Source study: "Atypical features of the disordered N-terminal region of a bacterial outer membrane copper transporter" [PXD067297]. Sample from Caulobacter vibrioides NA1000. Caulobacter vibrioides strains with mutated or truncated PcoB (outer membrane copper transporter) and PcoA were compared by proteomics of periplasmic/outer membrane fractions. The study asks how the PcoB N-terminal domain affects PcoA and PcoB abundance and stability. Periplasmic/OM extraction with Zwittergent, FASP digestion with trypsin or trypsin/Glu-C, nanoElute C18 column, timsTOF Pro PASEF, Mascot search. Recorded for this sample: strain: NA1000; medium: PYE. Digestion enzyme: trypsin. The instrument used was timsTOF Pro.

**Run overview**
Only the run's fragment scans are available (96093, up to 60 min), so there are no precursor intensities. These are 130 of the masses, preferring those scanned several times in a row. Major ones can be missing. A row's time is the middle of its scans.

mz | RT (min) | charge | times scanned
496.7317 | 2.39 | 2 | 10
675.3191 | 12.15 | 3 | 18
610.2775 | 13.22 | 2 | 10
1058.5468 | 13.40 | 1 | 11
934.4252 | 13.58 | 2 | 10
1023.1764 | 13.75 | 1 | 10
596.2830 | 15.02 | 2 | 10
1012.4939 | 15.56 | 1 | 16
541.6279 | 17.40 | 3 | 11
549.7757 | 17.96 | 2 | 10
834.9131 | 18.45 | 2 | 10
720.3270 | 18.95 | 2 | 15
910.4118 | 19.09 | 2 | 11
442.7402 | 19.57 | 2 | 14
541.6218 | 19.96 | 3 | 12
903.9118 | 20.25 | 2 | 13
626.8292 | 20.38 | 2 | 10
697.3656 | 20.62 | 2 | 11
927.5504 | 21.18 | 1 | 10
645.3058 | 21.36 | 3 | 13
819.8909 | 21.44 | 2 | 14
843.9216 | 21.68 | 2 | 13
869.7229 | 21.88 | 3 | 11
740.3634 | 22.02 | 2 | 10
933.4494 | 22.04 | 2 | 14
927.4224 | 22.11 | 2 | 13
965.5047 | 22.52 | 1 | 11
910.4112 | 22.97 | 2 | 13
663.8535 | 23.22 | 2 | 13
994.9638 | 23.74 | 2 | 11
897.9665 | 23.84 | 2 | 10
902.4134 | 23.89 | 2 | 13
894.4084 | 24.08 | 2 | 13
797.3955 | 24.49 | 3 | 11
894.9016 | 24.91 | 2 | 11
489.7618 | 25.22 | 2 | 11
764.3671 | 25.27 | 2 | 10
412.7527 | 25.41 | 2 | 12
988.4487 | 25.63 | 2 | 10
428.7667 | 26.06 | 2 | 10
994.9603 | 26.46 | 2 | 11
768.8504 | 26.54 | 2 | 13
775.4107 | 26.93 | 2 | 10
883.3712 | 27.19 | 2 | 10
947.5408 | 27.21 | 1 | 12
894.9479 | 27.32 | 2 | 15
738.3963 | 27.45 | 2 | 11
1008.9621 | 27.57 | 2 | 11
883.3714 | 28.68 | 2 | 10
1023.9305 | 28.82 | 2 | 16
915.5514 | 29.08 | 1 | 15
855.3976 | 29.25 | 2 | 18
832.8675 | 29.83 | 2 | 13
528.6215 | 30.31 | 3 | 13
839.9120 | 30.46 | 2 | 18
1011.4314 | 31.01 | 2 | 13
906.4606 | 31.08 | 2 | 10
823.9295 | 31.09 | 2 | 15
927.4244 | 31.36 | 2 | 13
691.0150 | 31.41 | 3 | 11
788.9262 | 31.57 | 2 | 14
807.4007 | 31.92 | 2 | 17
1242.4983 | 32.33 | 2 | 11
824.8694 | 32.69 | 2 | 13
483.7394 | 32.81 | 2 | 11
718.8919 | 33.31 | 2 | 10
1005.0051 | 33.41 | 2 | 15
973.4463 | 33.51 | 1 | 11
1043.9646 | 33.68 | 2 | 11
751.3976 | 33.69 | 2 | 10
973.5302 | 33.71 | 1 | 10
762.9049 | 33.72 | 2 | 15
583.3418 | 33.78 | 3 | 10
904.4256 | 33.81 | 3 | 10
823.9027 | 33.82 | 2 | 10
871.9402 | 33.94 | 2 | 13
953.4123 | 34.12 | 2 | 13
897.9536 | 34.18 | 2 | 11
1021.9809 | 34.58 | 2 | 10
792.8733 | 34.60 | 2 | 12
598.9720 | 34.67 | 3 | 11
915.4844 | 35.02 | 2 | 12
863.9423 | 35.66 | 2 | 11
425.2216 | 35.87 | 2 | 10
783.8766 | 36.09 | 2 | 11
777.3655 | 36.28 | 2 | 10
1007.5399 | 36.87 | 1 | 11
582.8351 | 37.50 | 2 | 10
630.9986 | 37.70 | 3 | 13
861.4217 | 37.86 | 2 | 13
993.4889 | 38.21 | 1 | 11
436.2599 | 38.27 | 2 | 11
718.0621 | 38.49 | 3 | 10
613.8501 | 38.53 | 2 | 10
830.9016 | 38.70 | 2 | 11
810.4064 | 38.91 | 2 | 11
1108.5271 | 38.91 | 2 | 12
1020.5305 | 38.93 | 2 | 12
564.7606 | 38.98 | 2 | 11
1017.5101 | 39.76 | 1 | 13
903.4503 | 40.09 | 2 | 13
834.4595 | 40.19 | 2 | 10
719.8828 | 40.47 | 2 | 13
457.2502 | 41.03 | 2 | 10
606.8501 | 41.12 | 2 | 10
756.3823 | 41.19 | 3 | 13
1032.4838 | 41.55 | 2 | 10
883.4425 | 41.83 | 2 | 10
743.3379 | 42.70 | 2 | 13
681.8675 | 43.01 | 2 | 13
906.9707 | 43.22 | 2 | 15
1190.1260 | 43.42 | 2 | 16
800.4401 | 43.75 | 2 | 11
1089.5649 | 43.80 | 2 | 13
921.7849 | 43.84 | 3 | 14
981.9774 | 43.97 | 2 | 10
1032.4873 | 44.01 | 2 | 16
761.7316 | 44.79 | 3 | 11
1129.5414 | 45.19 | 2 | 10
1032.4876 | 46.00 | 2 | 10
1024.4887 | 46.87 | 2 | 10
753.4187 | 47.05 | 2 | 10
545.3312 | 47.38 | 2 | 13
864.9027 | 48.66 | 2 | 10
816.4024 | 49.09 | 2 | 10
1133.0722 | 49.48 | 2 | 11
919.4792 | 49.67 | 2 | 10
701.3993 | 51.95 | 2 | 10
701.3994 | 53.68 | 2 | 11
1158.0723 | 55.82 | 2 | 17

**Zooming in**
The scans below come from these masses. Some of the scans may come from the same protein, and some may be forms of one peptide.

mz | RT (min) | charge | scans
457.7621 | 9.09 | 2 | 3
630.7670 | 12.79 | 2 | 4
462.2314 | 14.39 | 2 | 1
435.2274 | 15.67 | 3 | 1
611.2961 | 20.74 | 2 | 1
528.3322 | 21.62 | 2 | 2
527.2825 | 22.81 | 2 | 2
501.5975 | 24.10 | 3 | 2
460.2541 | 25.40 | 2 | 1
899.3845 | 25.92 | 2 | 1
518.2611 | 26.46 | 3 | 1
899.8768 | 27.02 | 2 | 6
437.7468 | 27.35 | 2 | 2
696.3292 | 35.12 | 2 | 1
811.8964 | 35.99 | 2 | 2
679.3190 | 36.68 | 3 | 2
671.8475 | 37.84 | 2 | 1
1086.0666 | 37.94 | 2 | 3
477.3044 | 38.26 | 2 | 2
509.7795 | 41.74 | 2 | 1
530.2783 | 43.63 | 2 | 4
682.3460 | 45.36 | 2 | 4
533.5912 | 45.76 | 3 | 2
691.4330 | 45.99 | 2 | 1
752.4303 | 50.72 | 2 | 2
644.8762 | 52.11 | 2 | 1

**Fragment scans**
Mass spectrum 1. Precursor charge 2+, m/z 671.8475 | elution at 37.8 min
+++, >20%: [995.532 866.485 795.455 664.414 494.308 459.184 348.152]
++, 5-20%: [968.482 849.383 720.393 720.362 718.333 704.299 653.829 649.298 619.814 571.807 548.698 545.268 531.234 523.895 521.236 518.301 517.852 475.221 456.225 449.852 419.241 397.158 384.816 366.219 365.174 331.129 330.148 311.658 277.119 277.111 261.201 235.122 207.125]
Fragment assignments:
- 494.308: y4
- 664.414: y6 +GL
- 795.455: y7 +M
- 866.485: y8 +A
- 995.532: y9 +E
- 571.807: y10^2 +F
- 348.152: b3 +EAF
- 849.383: b8
- 330.148: b3-H2O
- 459.184: b4-H2O
- 277.119: internal FE
Best hit: EAFEAMGLPHLK (near certain)

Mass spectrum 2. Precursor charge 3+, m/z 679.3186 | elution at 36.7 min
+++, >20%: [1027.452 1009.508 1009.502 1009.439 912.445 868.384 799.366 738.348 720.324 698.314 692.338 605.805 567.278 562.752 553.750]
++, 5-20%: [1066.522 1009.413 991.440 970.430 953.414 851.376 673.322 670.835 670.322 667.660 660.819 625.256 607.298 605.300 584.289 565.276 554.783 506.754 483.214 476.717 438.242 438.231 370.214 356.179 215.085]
Fragment assignments:
- 438.231: y4
- 567.278: y5 +E
- 698.314: y6 +M
- 799.366: y7 +T
- 912.445: y8 +I
- 1009.502: y9 +P
- 1066.522: y10 +G
- 584.289: y11^2 +T
- 607.298: y17^3
- 625.256: b6
- 738.348: b7 +I
- 970.430: b9 +MT
- 1027.452: b10 +G
- 562.752: b11^2 +P
- 720.324: b7-H2O
- 851.376: b8-H2O
- 476.717: b9-H2O^2
- 1009.439: b10-H2O
- 553.750: b11-H2O^2
- 660.819: b13-H2O^2
- 673.322: precursor-H2O^3
Best hit: ESDGHVIMTGPITMEYAGK (near certain)

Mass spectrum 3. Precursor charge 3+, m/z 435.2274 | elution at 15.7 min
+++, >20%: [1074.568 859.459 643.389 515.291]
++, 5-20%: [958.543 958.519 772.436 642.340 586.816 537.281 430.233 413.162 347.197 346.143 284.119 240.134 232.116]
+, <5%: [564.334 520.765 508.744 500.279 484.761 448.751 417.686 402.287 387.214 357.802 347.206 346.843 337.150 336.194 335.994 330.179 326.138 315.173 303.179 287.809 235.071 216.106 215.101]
Fragment assignments:
- 347.206: y3 +TAR
- 515.291: y5 +PA
- 643.389: y6 +K
- 772.436: y7 +E
- 859.459: y8 +S
- 430.233: y8^2
- 958.543: y9 +V
- 537.281: y10^2 +D
- 586.816: y11^2 +V
- 346.143: b3 +MVD
- 330.179: y3-NH3
- 520.765: b10-H2O^2
- 215.101: internal VD
Best hit: MVDVSEKPATAR (near certain)

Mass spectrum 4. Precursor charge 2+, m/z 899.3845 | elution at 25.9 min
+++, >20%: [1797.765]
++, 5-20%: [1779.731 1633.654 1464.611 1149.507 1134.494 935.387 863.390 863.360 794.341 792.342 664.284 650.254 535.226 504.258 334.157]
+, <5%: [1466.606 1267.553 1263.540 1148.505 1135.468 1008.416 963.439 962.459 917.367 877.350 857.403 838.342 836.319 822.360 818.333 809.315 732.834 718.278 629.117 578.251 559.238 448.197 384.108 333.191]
Fragment assignments:
- 333.191: y3 +GTR
- 504.258: y5 +GN
- 664.284: y6 +C(cam)
- 792.342: y8 +GA
- 863.390: y9 +A
- 962.459: y10 +V
- 1148.505: y12 +GE
- 1263.540: y13 +D
- 1464.611: y15 +NS
- 334.157: b2 +FW
- 448.197: b3 +N
- 535.226: b4 +S
- 650.254: b5 +D
- 836.319: b7 +GE
- 935.387: b8 +V
- 1134.494: b11 +AGA
- 1633.654: y16-NH3
- 917.367: b8-H2O
- 1797.765: precursor
Best hit: FWNSDGEVAGAC(cam)GNGTR (near certain)

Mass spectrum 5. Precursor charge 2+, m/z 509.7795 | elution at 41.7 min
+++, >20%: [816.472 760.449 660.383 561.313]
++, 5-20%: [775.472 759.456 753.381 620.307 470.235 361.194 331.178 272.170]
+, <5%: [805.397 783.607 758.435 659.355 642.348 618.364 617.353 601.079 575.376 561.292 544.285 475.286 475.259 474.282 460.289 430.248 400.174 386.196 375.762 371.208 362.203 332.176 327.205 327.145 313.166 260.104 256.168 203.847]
Fragment assignments:
- 474.282: y3 +LWR
- 561.313: y4 +S
- 660.383: y5 +V
- 759.456: y6 +V
- 816.472: y7 +G
- 260.104: b3 +AMG
- 544.285: y4-NH3
Best hit: AMGVVSLWR (near certain)

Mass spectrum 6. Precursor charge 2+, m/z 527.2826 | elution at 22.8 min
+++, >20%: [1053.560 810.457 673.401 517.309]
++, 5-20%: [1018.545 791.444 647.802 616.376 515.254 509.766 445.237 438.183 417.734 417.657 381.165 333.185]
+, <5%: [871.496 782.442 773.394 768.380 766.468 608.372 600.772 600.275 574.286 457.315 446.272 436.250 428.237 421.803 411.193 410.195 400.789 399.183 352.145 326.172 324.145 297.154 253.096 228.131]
Fragment assignments:
- 333.185: y3 +ASR
- 446.272: y4 +I
- 517.309: y5 +A
- 616.376: y6 +V
- 673.401: y7 +G
- 810.457: y8 +H
- 381.165: b3 +GWH
- 438.183: b4 +G
- 410.195: a4
- 1053.560: precursor
- 324.145: internal WH
Best hit: GWHGVAIASR (near certain)

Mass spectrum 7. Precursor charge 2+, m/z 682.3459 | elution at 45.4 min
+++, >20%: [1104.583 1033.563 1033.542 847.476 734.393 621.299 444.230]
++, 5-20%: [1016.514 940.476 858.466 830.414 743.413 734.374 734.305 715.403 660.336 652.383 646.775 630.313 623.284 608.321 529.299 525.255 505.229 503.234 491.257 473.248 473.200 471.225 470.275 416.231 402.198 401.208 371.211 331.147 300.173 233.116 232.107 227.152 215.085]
Fragment assignments:
- 621.299: y6
- 734.393: y7 +L
- 847.476: y8 +L
- 1033.542: y9 +W
- 1104.583: y10 +A
- 331.147: b3 +C(cam)VA
- 630.313: b5 +WL
- 1016.514: y9-NH3
- 300.173: internal WL
- 371.211: internal AWL
Best hit: C(cam)VAWLLMQSAGK (very likely)

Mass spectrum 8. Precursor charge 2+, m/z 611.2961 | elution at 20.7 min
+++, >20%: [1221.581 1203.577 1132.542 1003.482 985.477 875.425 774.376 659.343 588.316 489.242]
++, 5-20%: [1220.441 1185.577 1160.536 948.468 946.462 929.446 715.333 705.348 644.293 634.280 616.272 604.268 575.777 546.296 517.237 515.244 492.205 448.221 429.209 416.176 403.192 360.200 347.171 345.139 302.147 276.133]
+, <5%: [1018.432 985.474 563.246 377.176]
Fragment assignments:
- 360.200: y3 +QGR
- 489.242: y4 +E
- 588.316: y5 +V
- 659.343: y6 +A
- 774.376: y7 +D
- 875.425: y8 +T
- 946.462: y9 +A
- 1003.482: y10 +G
- 575.777: y11^2 +F
- 276.133: b3 +AFG
- 347.171: b4 +A
- 448.221: b5 +T
- 563.246: b6 +D
- 634.280: b7 +A
- 429.209: y8-H2O^2
- 929.446: y9-NH3
- 985.474: y10-H2O
- 1132.542: y11-H2O
- 616.272: b7-H2O
- 715.333: b8-H2O
- 1221.581: precursor
- 345.139: internal GATD
Best hit: AFGATDAVEQGR (near certain)

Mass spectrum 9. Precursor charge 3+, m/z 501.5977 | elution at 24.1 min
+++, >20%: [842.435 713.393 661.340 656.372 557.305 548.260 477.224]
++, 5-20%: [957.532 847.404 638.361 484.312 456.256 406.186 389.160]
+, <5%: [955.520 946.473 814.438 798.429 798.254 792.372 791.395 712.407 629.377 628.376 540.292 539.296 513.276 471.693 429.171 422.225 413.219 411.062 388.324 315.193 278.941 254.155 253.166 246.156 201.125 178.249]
Fragment assignments:
- 246.156: y2 +AR
- 406.186: y3 +C(cam)
- 477.224: y4 +A
- 548.260: y5 +A
- 661.340: y6 +I
- 847.404: y8 +GE
- 946.473: y9 +V
- 456.256: b4
- 557.305: b5 +T
- 656.372: b6 +V
- 713.393: b7 +G
- 842.435: b8 +E
- 955.520: b9 +I
- 389.160: y3-NH3
- 253.166: b2-NH3
- 539.296: b5-H2O
- 638.361: b6-H2O
- 540.292: b11-H2O^2
- 628.376: a6
- 814.438: a8
Best hit: LRGETVGEIAAC(cam)AR (near certain)

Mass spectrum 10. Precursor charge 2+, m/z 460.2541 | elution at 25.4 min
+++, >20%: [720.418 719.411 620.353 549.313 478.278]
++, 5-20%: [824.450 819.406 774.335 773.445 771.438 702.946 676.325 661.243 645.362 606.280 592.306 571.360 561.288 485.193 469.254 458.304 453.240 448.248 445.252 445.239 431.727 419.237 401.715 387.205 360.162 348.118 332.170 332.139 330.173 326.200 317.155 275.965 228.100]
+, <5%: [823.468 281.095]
Fragment assignments:
- 478.278: y4
- 549.313: y5 +A
- 620.353: y6 +A
- 719.411: y7 +V
- 773.445: y8-NH3
Best hit: EAVAAGFVR (near certain)

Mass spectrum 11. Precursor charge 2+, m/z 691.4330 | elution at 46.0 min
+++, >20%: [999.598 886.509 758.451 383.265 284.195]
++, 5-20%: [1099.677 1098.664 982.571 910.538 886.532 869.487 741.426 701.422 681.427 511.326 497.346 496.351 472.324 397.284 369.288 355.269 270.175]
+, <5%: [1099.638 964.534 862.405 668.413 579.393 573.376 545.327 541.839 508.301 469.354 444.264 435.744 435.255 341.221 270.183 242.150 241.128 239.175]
Fragment assignments:
- 472.324: y4
- 573.376: y5 +T
- 701.422: y6 +Q
- 758.451: y7 +G
- 886.509: y8 +Q
- 999.598: y9 +L
- 1098.664: y10 +V
- 284.195: b3 +GLI
- 383.265: b4 +V
- 496.351: b5 +L
- 681.427: b7 +QG
- 910.538: b9 +QT
- 741.426: y7-NH3
- 869.487: y8-NH3
- 982.571: y9-NH3
- 355.269: a4
- 242.150: internal LQ
- 341.221: internal VLQ
- 1099.677: y10+i
Best hit: GLIVLQGQTLLAR (near certain)

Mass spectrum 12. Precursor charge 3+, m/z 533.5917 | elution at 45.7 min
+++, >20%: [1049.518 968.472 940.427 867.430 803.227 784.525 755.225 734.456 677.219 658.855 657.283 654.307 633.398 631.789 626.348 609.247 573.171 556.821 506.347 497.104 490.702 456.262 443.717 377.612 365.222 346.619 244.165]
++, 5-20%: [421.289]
Fragment assignments: none
Best hit: unassigned

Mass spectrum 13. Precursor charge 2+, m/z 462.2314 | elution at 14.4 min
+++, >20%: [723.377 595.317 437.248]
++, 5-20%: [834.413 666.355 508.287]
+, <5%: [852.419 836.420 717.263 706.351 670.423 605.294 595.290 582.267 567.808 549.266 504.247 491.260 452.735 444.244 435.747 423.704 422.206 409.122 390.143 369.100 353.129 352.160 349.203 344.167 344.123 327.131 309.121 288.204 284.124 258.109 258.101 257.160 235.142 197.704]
Fragment assignments:
- 437.248: y3 +YVR
- 508.287: y4 +A
- 595.317: y5 +S
- 666.355: y6 +A
- 723.377: y7 +G
- 852.419: y8 +E
- 258.109: b3 +AEG
- 257.160: y2-NH3
- 491.260: y4-NH3
- 706.351: y7-NH3
- 834.413: y8-H2O
Best hit: AEGASAYVR (near certain)

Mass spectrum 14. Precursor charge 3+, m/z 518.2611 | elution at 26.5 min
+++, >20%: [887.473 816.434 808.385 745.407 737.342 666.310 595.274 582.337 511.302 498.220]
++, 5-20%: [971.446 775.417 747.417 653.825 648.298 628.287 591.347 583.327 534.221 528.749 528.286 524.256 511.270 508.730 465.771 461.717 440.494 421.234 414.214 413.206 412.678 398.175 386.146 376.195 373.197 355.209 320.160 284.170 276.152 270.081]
Fragment assignments:
- 284.170: y2 +HK
- 355.209: y3 +A
- 511.302: y5 +GV
- 582.337: y6 +A
- 745.407: y7 +Y
- 816.434: y8 +A
- 887.473: y9 +A
- 528.286: y11^2 +PA
- 498.220: b5
- 595.274: b6 +P
- 666.310: b7 +A
- 737.342: b8 +A
- 808.385: b9 +A
- 971.446: b10 +Y
- 648.298: b7-H2O
Best hit: PGEVDPAAAYAGVAHK (near certain)

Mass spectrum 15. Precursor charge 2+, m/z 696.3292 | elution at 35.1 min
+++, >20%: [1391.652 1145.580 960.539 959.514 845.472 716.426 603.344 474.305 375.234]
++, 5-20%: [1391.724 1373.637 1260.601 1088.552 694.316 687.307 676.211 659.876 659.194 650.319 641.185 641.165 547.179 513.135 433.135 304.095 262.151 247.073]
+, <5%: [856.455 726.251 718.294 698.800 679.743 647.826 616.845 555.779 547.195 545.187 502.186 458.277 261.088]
Fragment assignments:
- 262.151: y2 +SR
- 375.234: y3 +L
- 474.305: y4 +V
- 603.344: y5 +E
- 716.426: y6 +L
- 845.472: y7 +E
- 959.514: y8 +N
- 1088.552: y9 +E
- 1145.580: y10 +G
- 1260.601: y11 +D
- 247.073: b2 +MD
- 304.095: b3 +G
- 433.135: b4 +E
- 547.179: b5 +N
- 676.211: b6 +E
- 659.194: b6-NH3
Best hit: MDGENELEVLSR (near certain)

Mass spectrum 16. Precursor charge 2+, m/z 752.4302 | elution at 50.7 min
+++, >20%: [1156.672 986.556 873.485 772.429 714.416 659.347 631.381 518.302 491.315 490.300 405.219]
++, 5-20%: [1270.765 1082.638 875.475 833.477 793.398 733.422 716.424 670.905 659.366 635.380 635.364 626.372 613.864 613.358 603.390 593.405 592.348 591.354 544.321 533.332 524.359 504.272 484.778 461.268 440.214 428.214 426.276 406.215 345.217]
Fragment assignments:
- 544.321: y5
- 659.347: y6 +D
- 772.429: y7 +L
- 873.485: y8 +T
- 986.556: y9 +L
- 1156.672: y11 +GL
- 635.380: y12^2 +L
- 670.905: y13^2 +A
- 405.219: b4
- 518.302: b5 +L
- 631.381: b6 +L
- 484.778: y9-H2O^2
- 1082.638: y10-NH3
- 626.372: y12-H2O^2
- 714.416: b7-H2O
- 490.300: a5
- 603.390: a6
- 428.214: internal LDQA
Best hit: YALGLLTLDQAVAR (near certain)

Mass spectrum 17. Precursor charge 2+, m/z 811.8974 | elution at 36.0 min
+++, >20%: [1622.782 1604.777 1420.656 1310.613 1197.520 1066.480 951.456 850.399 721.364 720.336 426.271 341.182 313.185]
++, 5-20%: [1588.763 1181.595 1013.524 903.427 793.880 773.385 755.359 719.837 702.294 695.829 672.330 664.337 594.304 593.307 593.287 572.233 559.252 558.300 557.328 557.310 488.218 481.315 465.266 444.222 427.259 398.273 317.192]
Fragment assignments:
- 317.192: y3 +AAR
- 593.307: y5 +EF
- 664.337: y6 +A
- 721.364: y7 +G
- 850.399: y8 +E
- 951.456: y9 +T
- 1066.480: y10 +D
- 1197.520: y11 +M
- 1310.613: y12 +L
- 719.837: y13^2 +Q
- 755.359: y14^2 +A
- 313.185: b3 +IAQ
- 426.271: b4 +L
- 557.310: b5 +M
- 672.330: b6 +D
- 773.385: b7 +T
- 1420.656: y13-H2O
- 398.273: a4
- 1622.782: precursor
- 488.218: internal QLMD
- 720.336: y13^2+i
Best hit: IAQLMDTEGAEFAAR (near certain)

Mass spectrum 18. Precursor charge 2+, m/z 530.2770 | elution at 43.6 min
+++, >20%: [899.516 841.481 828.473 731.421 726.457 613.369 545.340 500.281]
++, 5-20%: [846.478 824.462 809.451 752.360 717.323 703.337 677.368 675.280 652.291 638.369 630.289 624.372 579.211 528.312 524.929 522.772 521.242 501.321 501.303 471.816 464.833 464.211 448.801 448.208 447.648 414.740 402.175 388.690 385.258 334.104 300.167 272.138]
Fragment assignments:
- 385.258: y3 +LPR
- 500.281: y4 +D
- 613.369: y5 +L
- 726.457: y6 +L
- 841.481: y7 +D
- 334.104: b3 +SMD
- 824.462: y7-NH3
Best hit: SMDLLDLPR (near certain)

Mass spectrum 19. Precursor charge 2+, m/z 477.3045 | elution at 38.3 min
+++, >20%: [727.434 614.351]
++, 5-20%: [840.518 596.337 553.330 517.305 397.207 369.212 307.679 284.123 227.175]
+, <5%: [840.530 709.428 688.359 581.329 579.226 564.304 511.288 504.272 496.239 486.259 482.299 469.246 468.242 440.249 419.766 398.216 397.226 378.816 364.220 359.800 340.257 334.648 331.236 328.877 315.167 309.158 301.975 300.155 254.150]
Fragment assignments: none
Best hit: no confident match

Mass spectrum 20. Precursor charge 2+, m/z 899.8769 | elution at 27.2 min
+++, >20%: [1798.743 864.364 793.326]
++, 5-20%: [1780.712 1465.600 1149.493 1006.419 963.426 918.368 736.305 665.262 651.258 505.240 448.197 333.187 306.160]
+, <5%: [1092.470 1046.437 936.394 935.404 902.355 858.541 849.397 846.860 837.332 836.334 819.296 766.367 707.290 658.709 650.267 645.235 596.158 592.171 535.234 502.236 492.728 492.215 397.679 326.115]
Relative to scan 4, this peptide measures about 0.98 Da heavier. Shared peaks include scan 4's b3, b4, b5, b7, b8 and y3. Moved by the same mass: scan 4's y5 to 505.240, y6 to 665.262, y8 to 793.326, y9 to 864.364, y10 to 963.426.
Fragment assignments:
- 333.187: y3 +GTR
- 505.240: y5 +GN(deam)
- 665.262: y6 +C(cam)
- 736.305: y7 +A
- 793.326: y8 +G
- 864.364: y9 +A
- 963.426: y10 +V
- 1092.470: y11 +E
- 1149.493: y12 +G
- 1465.600: y15 +NSD
- 448.197: b3 +FWN
- 535.234: b4 +S
- 650.267: b5 +D
- 707.290: b6 +G
- 836.334: b7 +E
- 935.404: b8 +V
- 1006.419: b9 +A
- 819.296: b7-NH3
- 918.368: b8-NH3
- 1046.437: b10-NH3
- 306.160: a2
- 1798.743: precursor
Best hit: FWNSDGEVAGAC(cam)GN(deam)GTR (very likely)

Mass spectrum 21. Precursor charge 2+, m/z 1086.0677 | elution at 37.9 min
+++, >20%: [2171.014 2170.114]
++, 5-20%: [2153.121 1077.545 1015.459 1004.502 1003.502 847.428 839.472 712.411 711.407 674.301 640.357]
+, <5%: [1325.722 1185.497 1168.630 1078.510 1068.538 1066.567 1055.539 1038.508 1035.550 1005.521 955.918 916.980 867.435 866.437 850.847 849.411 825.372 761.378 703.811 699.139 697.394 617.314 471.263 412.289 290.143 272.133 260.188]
Fragment assignments:
- 847.428: y8
- 1003.502: y10 +GV
- 866.437: y18^2
- 640.357: b7
- 711.407: b8 +A
- 839.472: b10 +GA
- 1055.539: b12 +SE
- 1168.630: b13 +I
- 1077.545: precursor-NH3^2
Best hit: VLGAVEAAGASEIGVSANDEAIK (very likely)

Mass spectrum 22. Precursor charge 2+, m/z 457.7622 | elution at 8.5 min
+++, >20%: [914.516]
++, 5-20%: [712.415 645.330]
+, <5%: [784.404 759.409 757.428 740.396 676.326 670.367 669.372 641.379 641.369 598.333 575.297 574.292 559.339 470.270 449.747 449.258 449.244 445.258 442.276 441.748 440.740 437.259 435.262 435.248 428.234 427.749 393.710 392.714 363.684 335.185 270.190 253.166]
Fragment assignments:
- 445.258: y4
- 574.292: y5 +E
- 645.330: y6 +A
- 270.190: b2 +LR
- 470.270: b4 +AE
- 598.333: b5 +Q
- 669.372: b6 +A
- 335.185: b6^2
- 740.396: b7 +A
- 784.404: y7-NH3
- 392.714: y7-NH3^2
- 253.166: b2-NH3
- 442.276: a4
- 641.369: a6
- 449.244: precursor-NH3^2
- 914.516: precursor
Best hit: LRAEQAAR (near certain)

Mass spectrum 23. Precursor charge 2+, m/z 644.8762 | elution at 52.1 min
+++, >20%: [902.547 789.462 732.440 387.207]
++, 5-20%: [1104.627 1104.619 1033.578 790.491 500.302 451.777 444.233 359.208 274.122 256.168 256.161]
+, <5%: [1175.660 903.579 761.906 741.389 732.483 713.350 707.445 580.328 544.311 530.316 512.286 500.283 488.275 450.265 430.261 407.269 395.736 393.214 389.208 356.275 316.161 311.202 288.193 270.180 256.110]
Fragment assignments:
- 732.440: y6
- 789.462: y7 +G
- 902.547: y8 +L
- 451.777: y8^2
- 1033.578: y9 +M
- 1104.627: y10 +A
- 1175.660: y11 +A
- 256.168: b3 +IAA
- 387.207: b4 +M
- 500.283: b5 +L
- 741.389: b8 +GPS
- 544.311: y10-NH3^2
- 274.122: internal AAM
Best hit: IAAMLGPSFLLR (near certain)

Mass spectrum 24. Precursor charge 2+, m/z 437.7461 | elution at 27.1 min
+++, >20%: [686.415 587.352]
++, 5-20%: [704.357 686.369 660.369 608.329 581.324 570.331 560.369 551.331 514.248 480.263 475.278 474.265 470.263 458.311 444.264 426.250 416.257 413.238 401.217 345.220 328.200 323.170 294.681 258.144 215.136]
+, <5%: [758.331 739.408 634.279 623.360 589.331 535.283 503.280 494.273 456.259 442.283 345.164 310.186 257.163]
Fragment assignments:
- 345.220: y3 +AVR
- 474.265: y4 +E
- 587.352: y5 +I
- 686.415: y6 +V
- 401.217: b4
- 257.163: y2-NH3
- 328.200: y3-NH3
- 456.259: y4-H2O
- 570.331: y5-NH3
- 413.238: internal VIEA
Best hit: GMVIEAVR (near certain)

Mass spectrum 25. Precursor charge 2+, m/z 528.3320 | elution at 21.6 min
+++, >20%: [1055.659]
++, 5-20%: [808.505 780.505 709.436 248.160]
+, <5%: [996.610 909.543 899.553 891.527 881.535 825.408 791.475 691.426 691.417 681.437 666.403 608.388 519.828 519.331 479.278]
Fragment assignments:
- 248.160: y2 +TK
- 899.553: y9
- 608.388: b6
- 709.436: b7 +T
- 808.505: b8 +V
- 909.543: b9 +T
- 691.426: b7-H2O
- 791.475: b8-NH3
- 681.437: a7
- 780.505: a8
- 519.331: precursor-H2O^2
- 1055.659: precursor
Best hit: RPLGALTVTK (near certain)

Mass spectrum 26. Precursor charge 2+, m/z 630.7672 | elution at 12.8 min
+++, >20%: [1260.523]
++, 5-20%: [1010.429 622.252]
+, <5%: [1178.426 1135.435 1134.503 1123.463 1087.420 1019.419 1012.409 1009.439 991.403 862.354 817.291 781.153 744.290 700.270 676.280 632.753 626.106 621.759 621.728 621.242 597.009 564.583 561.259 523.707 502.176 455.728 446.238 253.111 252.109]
Fragment assignments:
- 446.238: y4
- 561.259: y5 +D
- 676.280: y6 +D
- 862.354: y8 +DA
- 1009.439: y9 +F
- 1123.463: y10 +N
- 252.109: b2 +HN
- 700.270: b6
- 991.403: y9-H2O
- 621.759: precursor-H2O^2
- 622.252: precursor-NH3^2
- 1260.523: precursor
Best hit: HNFDADDAAER (near certain)

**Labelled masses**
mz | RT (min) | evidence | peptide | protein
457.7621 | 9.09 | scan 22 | LRAEQAAR | Exodeoxyribonuclease III (A0A0H3CG43)
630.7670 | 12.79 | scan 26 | HNFDADDAAER | Uncharacterized protein (A0A0H3C8N0)
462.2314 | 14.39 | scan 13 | AEGASAYVR | dapF
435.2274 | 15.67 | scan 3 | MVDVSEKPATAR | moaC
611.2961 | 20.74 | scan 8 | AFGATDAVEQGR | Thiamine monophosphate synthase TenI (A0A0H3CDD5)
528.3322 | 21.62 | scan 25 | RPLGALTVTK | Enoyl-CoA hydratase (A0A0H3C585)
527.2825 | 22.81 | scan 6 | GWHGVAIASR | Exodeoxyribonuclease III (A0A0H3CG43)
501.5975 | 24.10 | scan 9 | LRGETVGEIAAC(cam)AR | trpD
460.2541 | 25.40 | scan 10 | EAVAAGFVR | moaC
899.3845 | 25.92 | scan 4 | FWNSDGEVAGAC(cam)GNGTR | dapF
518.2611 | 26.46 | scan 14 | PGEVDPAAAYAGVAHK | MobA-like NTP transferase domain protein (A0A0H3C7K8)
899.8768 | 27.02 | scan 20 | FWNSDGEVAGAC(cam)GN(deam)GTR | dapF
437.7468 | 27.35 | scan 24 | GMVIEAVR | moaC
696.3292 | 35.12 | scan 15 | MDGENELEVLSR | Thiamine monophosphate synthase TenI (A0A0H3CDD5)
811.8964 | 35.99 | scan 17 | IAQLMDTEGAEFAAR | Enoyl-CoA hydratase (A0A0H3C585)
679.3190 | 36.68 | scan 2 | ESDGHVIMTGPITMEYAGK | dapF
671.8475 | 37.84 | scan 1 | EAFEAMGLPHLK | Exodeoxyribonuclease III (A0A0H3CG43)
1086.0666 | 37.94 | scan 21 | VLGAVEAAGASEIGVSANDEAIK | MobA-like NTP transferase domain protein (A0A0H3C7K8)
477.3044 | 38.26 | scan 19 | unknown | -
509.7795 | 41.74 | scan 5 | AMGVVSLWR | MobA-like NTP transferase domain protein (A0A0H3C7K8)
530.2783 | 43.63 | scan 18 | SMDLLDLPR | Exodeoxyribonuclease III (A0A0H3CG43)
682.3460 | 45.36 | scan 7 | C(cam)VAWLLMQSAGK | dapF
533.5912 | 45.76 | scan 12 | unknown | -
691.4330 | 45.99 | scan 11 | GLIVLQGQTLLAR | MobA-like NTP transferase domain protein (A0A0H3C7K8)
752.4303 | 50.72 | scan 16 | YALGLLTLDQAVAR | MobA-like NTP transferase domain protein (A0A0H3C7K8)
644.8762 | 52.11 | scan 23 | IAAMLGPSFLLR | MobA-like NTP transferase domain protein (A0A0H3C7K8)

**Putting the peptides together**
- Scans 1, 6, 18 and 22: 4 peptides of Exodeoxyribonuclease III (CCNA_03821, A0A0H3CG43). These scans cover residues 15-22, 47-58, 64-73 and 186-194 of its 268 residues.
- Scans 2, 4, 7, 13 and 20: 4 peptides of Diaminopimelate epimerase (dapF, B8GVW2). These scans cover residues 60-97 and 263-281 of its 288 residues.
- Scans 3, 10 and 24: 3 peptides of Cyclic pyranopterin monophosphate synthase (moaC, B8GWX1). These scans cover residues 15-35 and 134-141 of its 158 residues.
- Scans 5, 11, 14, 16, 21 and 23: 6 peptides of MobA-like NTP transferase domain protein (CCNA_01211, A0A0H3C7K8). These scans cover residues 46-97, 199-207 and 219-244 of its 291 residues.
- Scans 8 and 15: 2 peptides of Thiamine monophosphate synthase TenI (CCNA_03862, A0A0H3CDD5). These scans cover residues 1-12 and 59-70 of its 206 residues.
- Scans 17 and 25: 2 peptides of Enoyl-CoA hydratase (CCNA_00401, A0A0H3C585). These scans cover residues 199-208 and 217-231 of its 256 residues.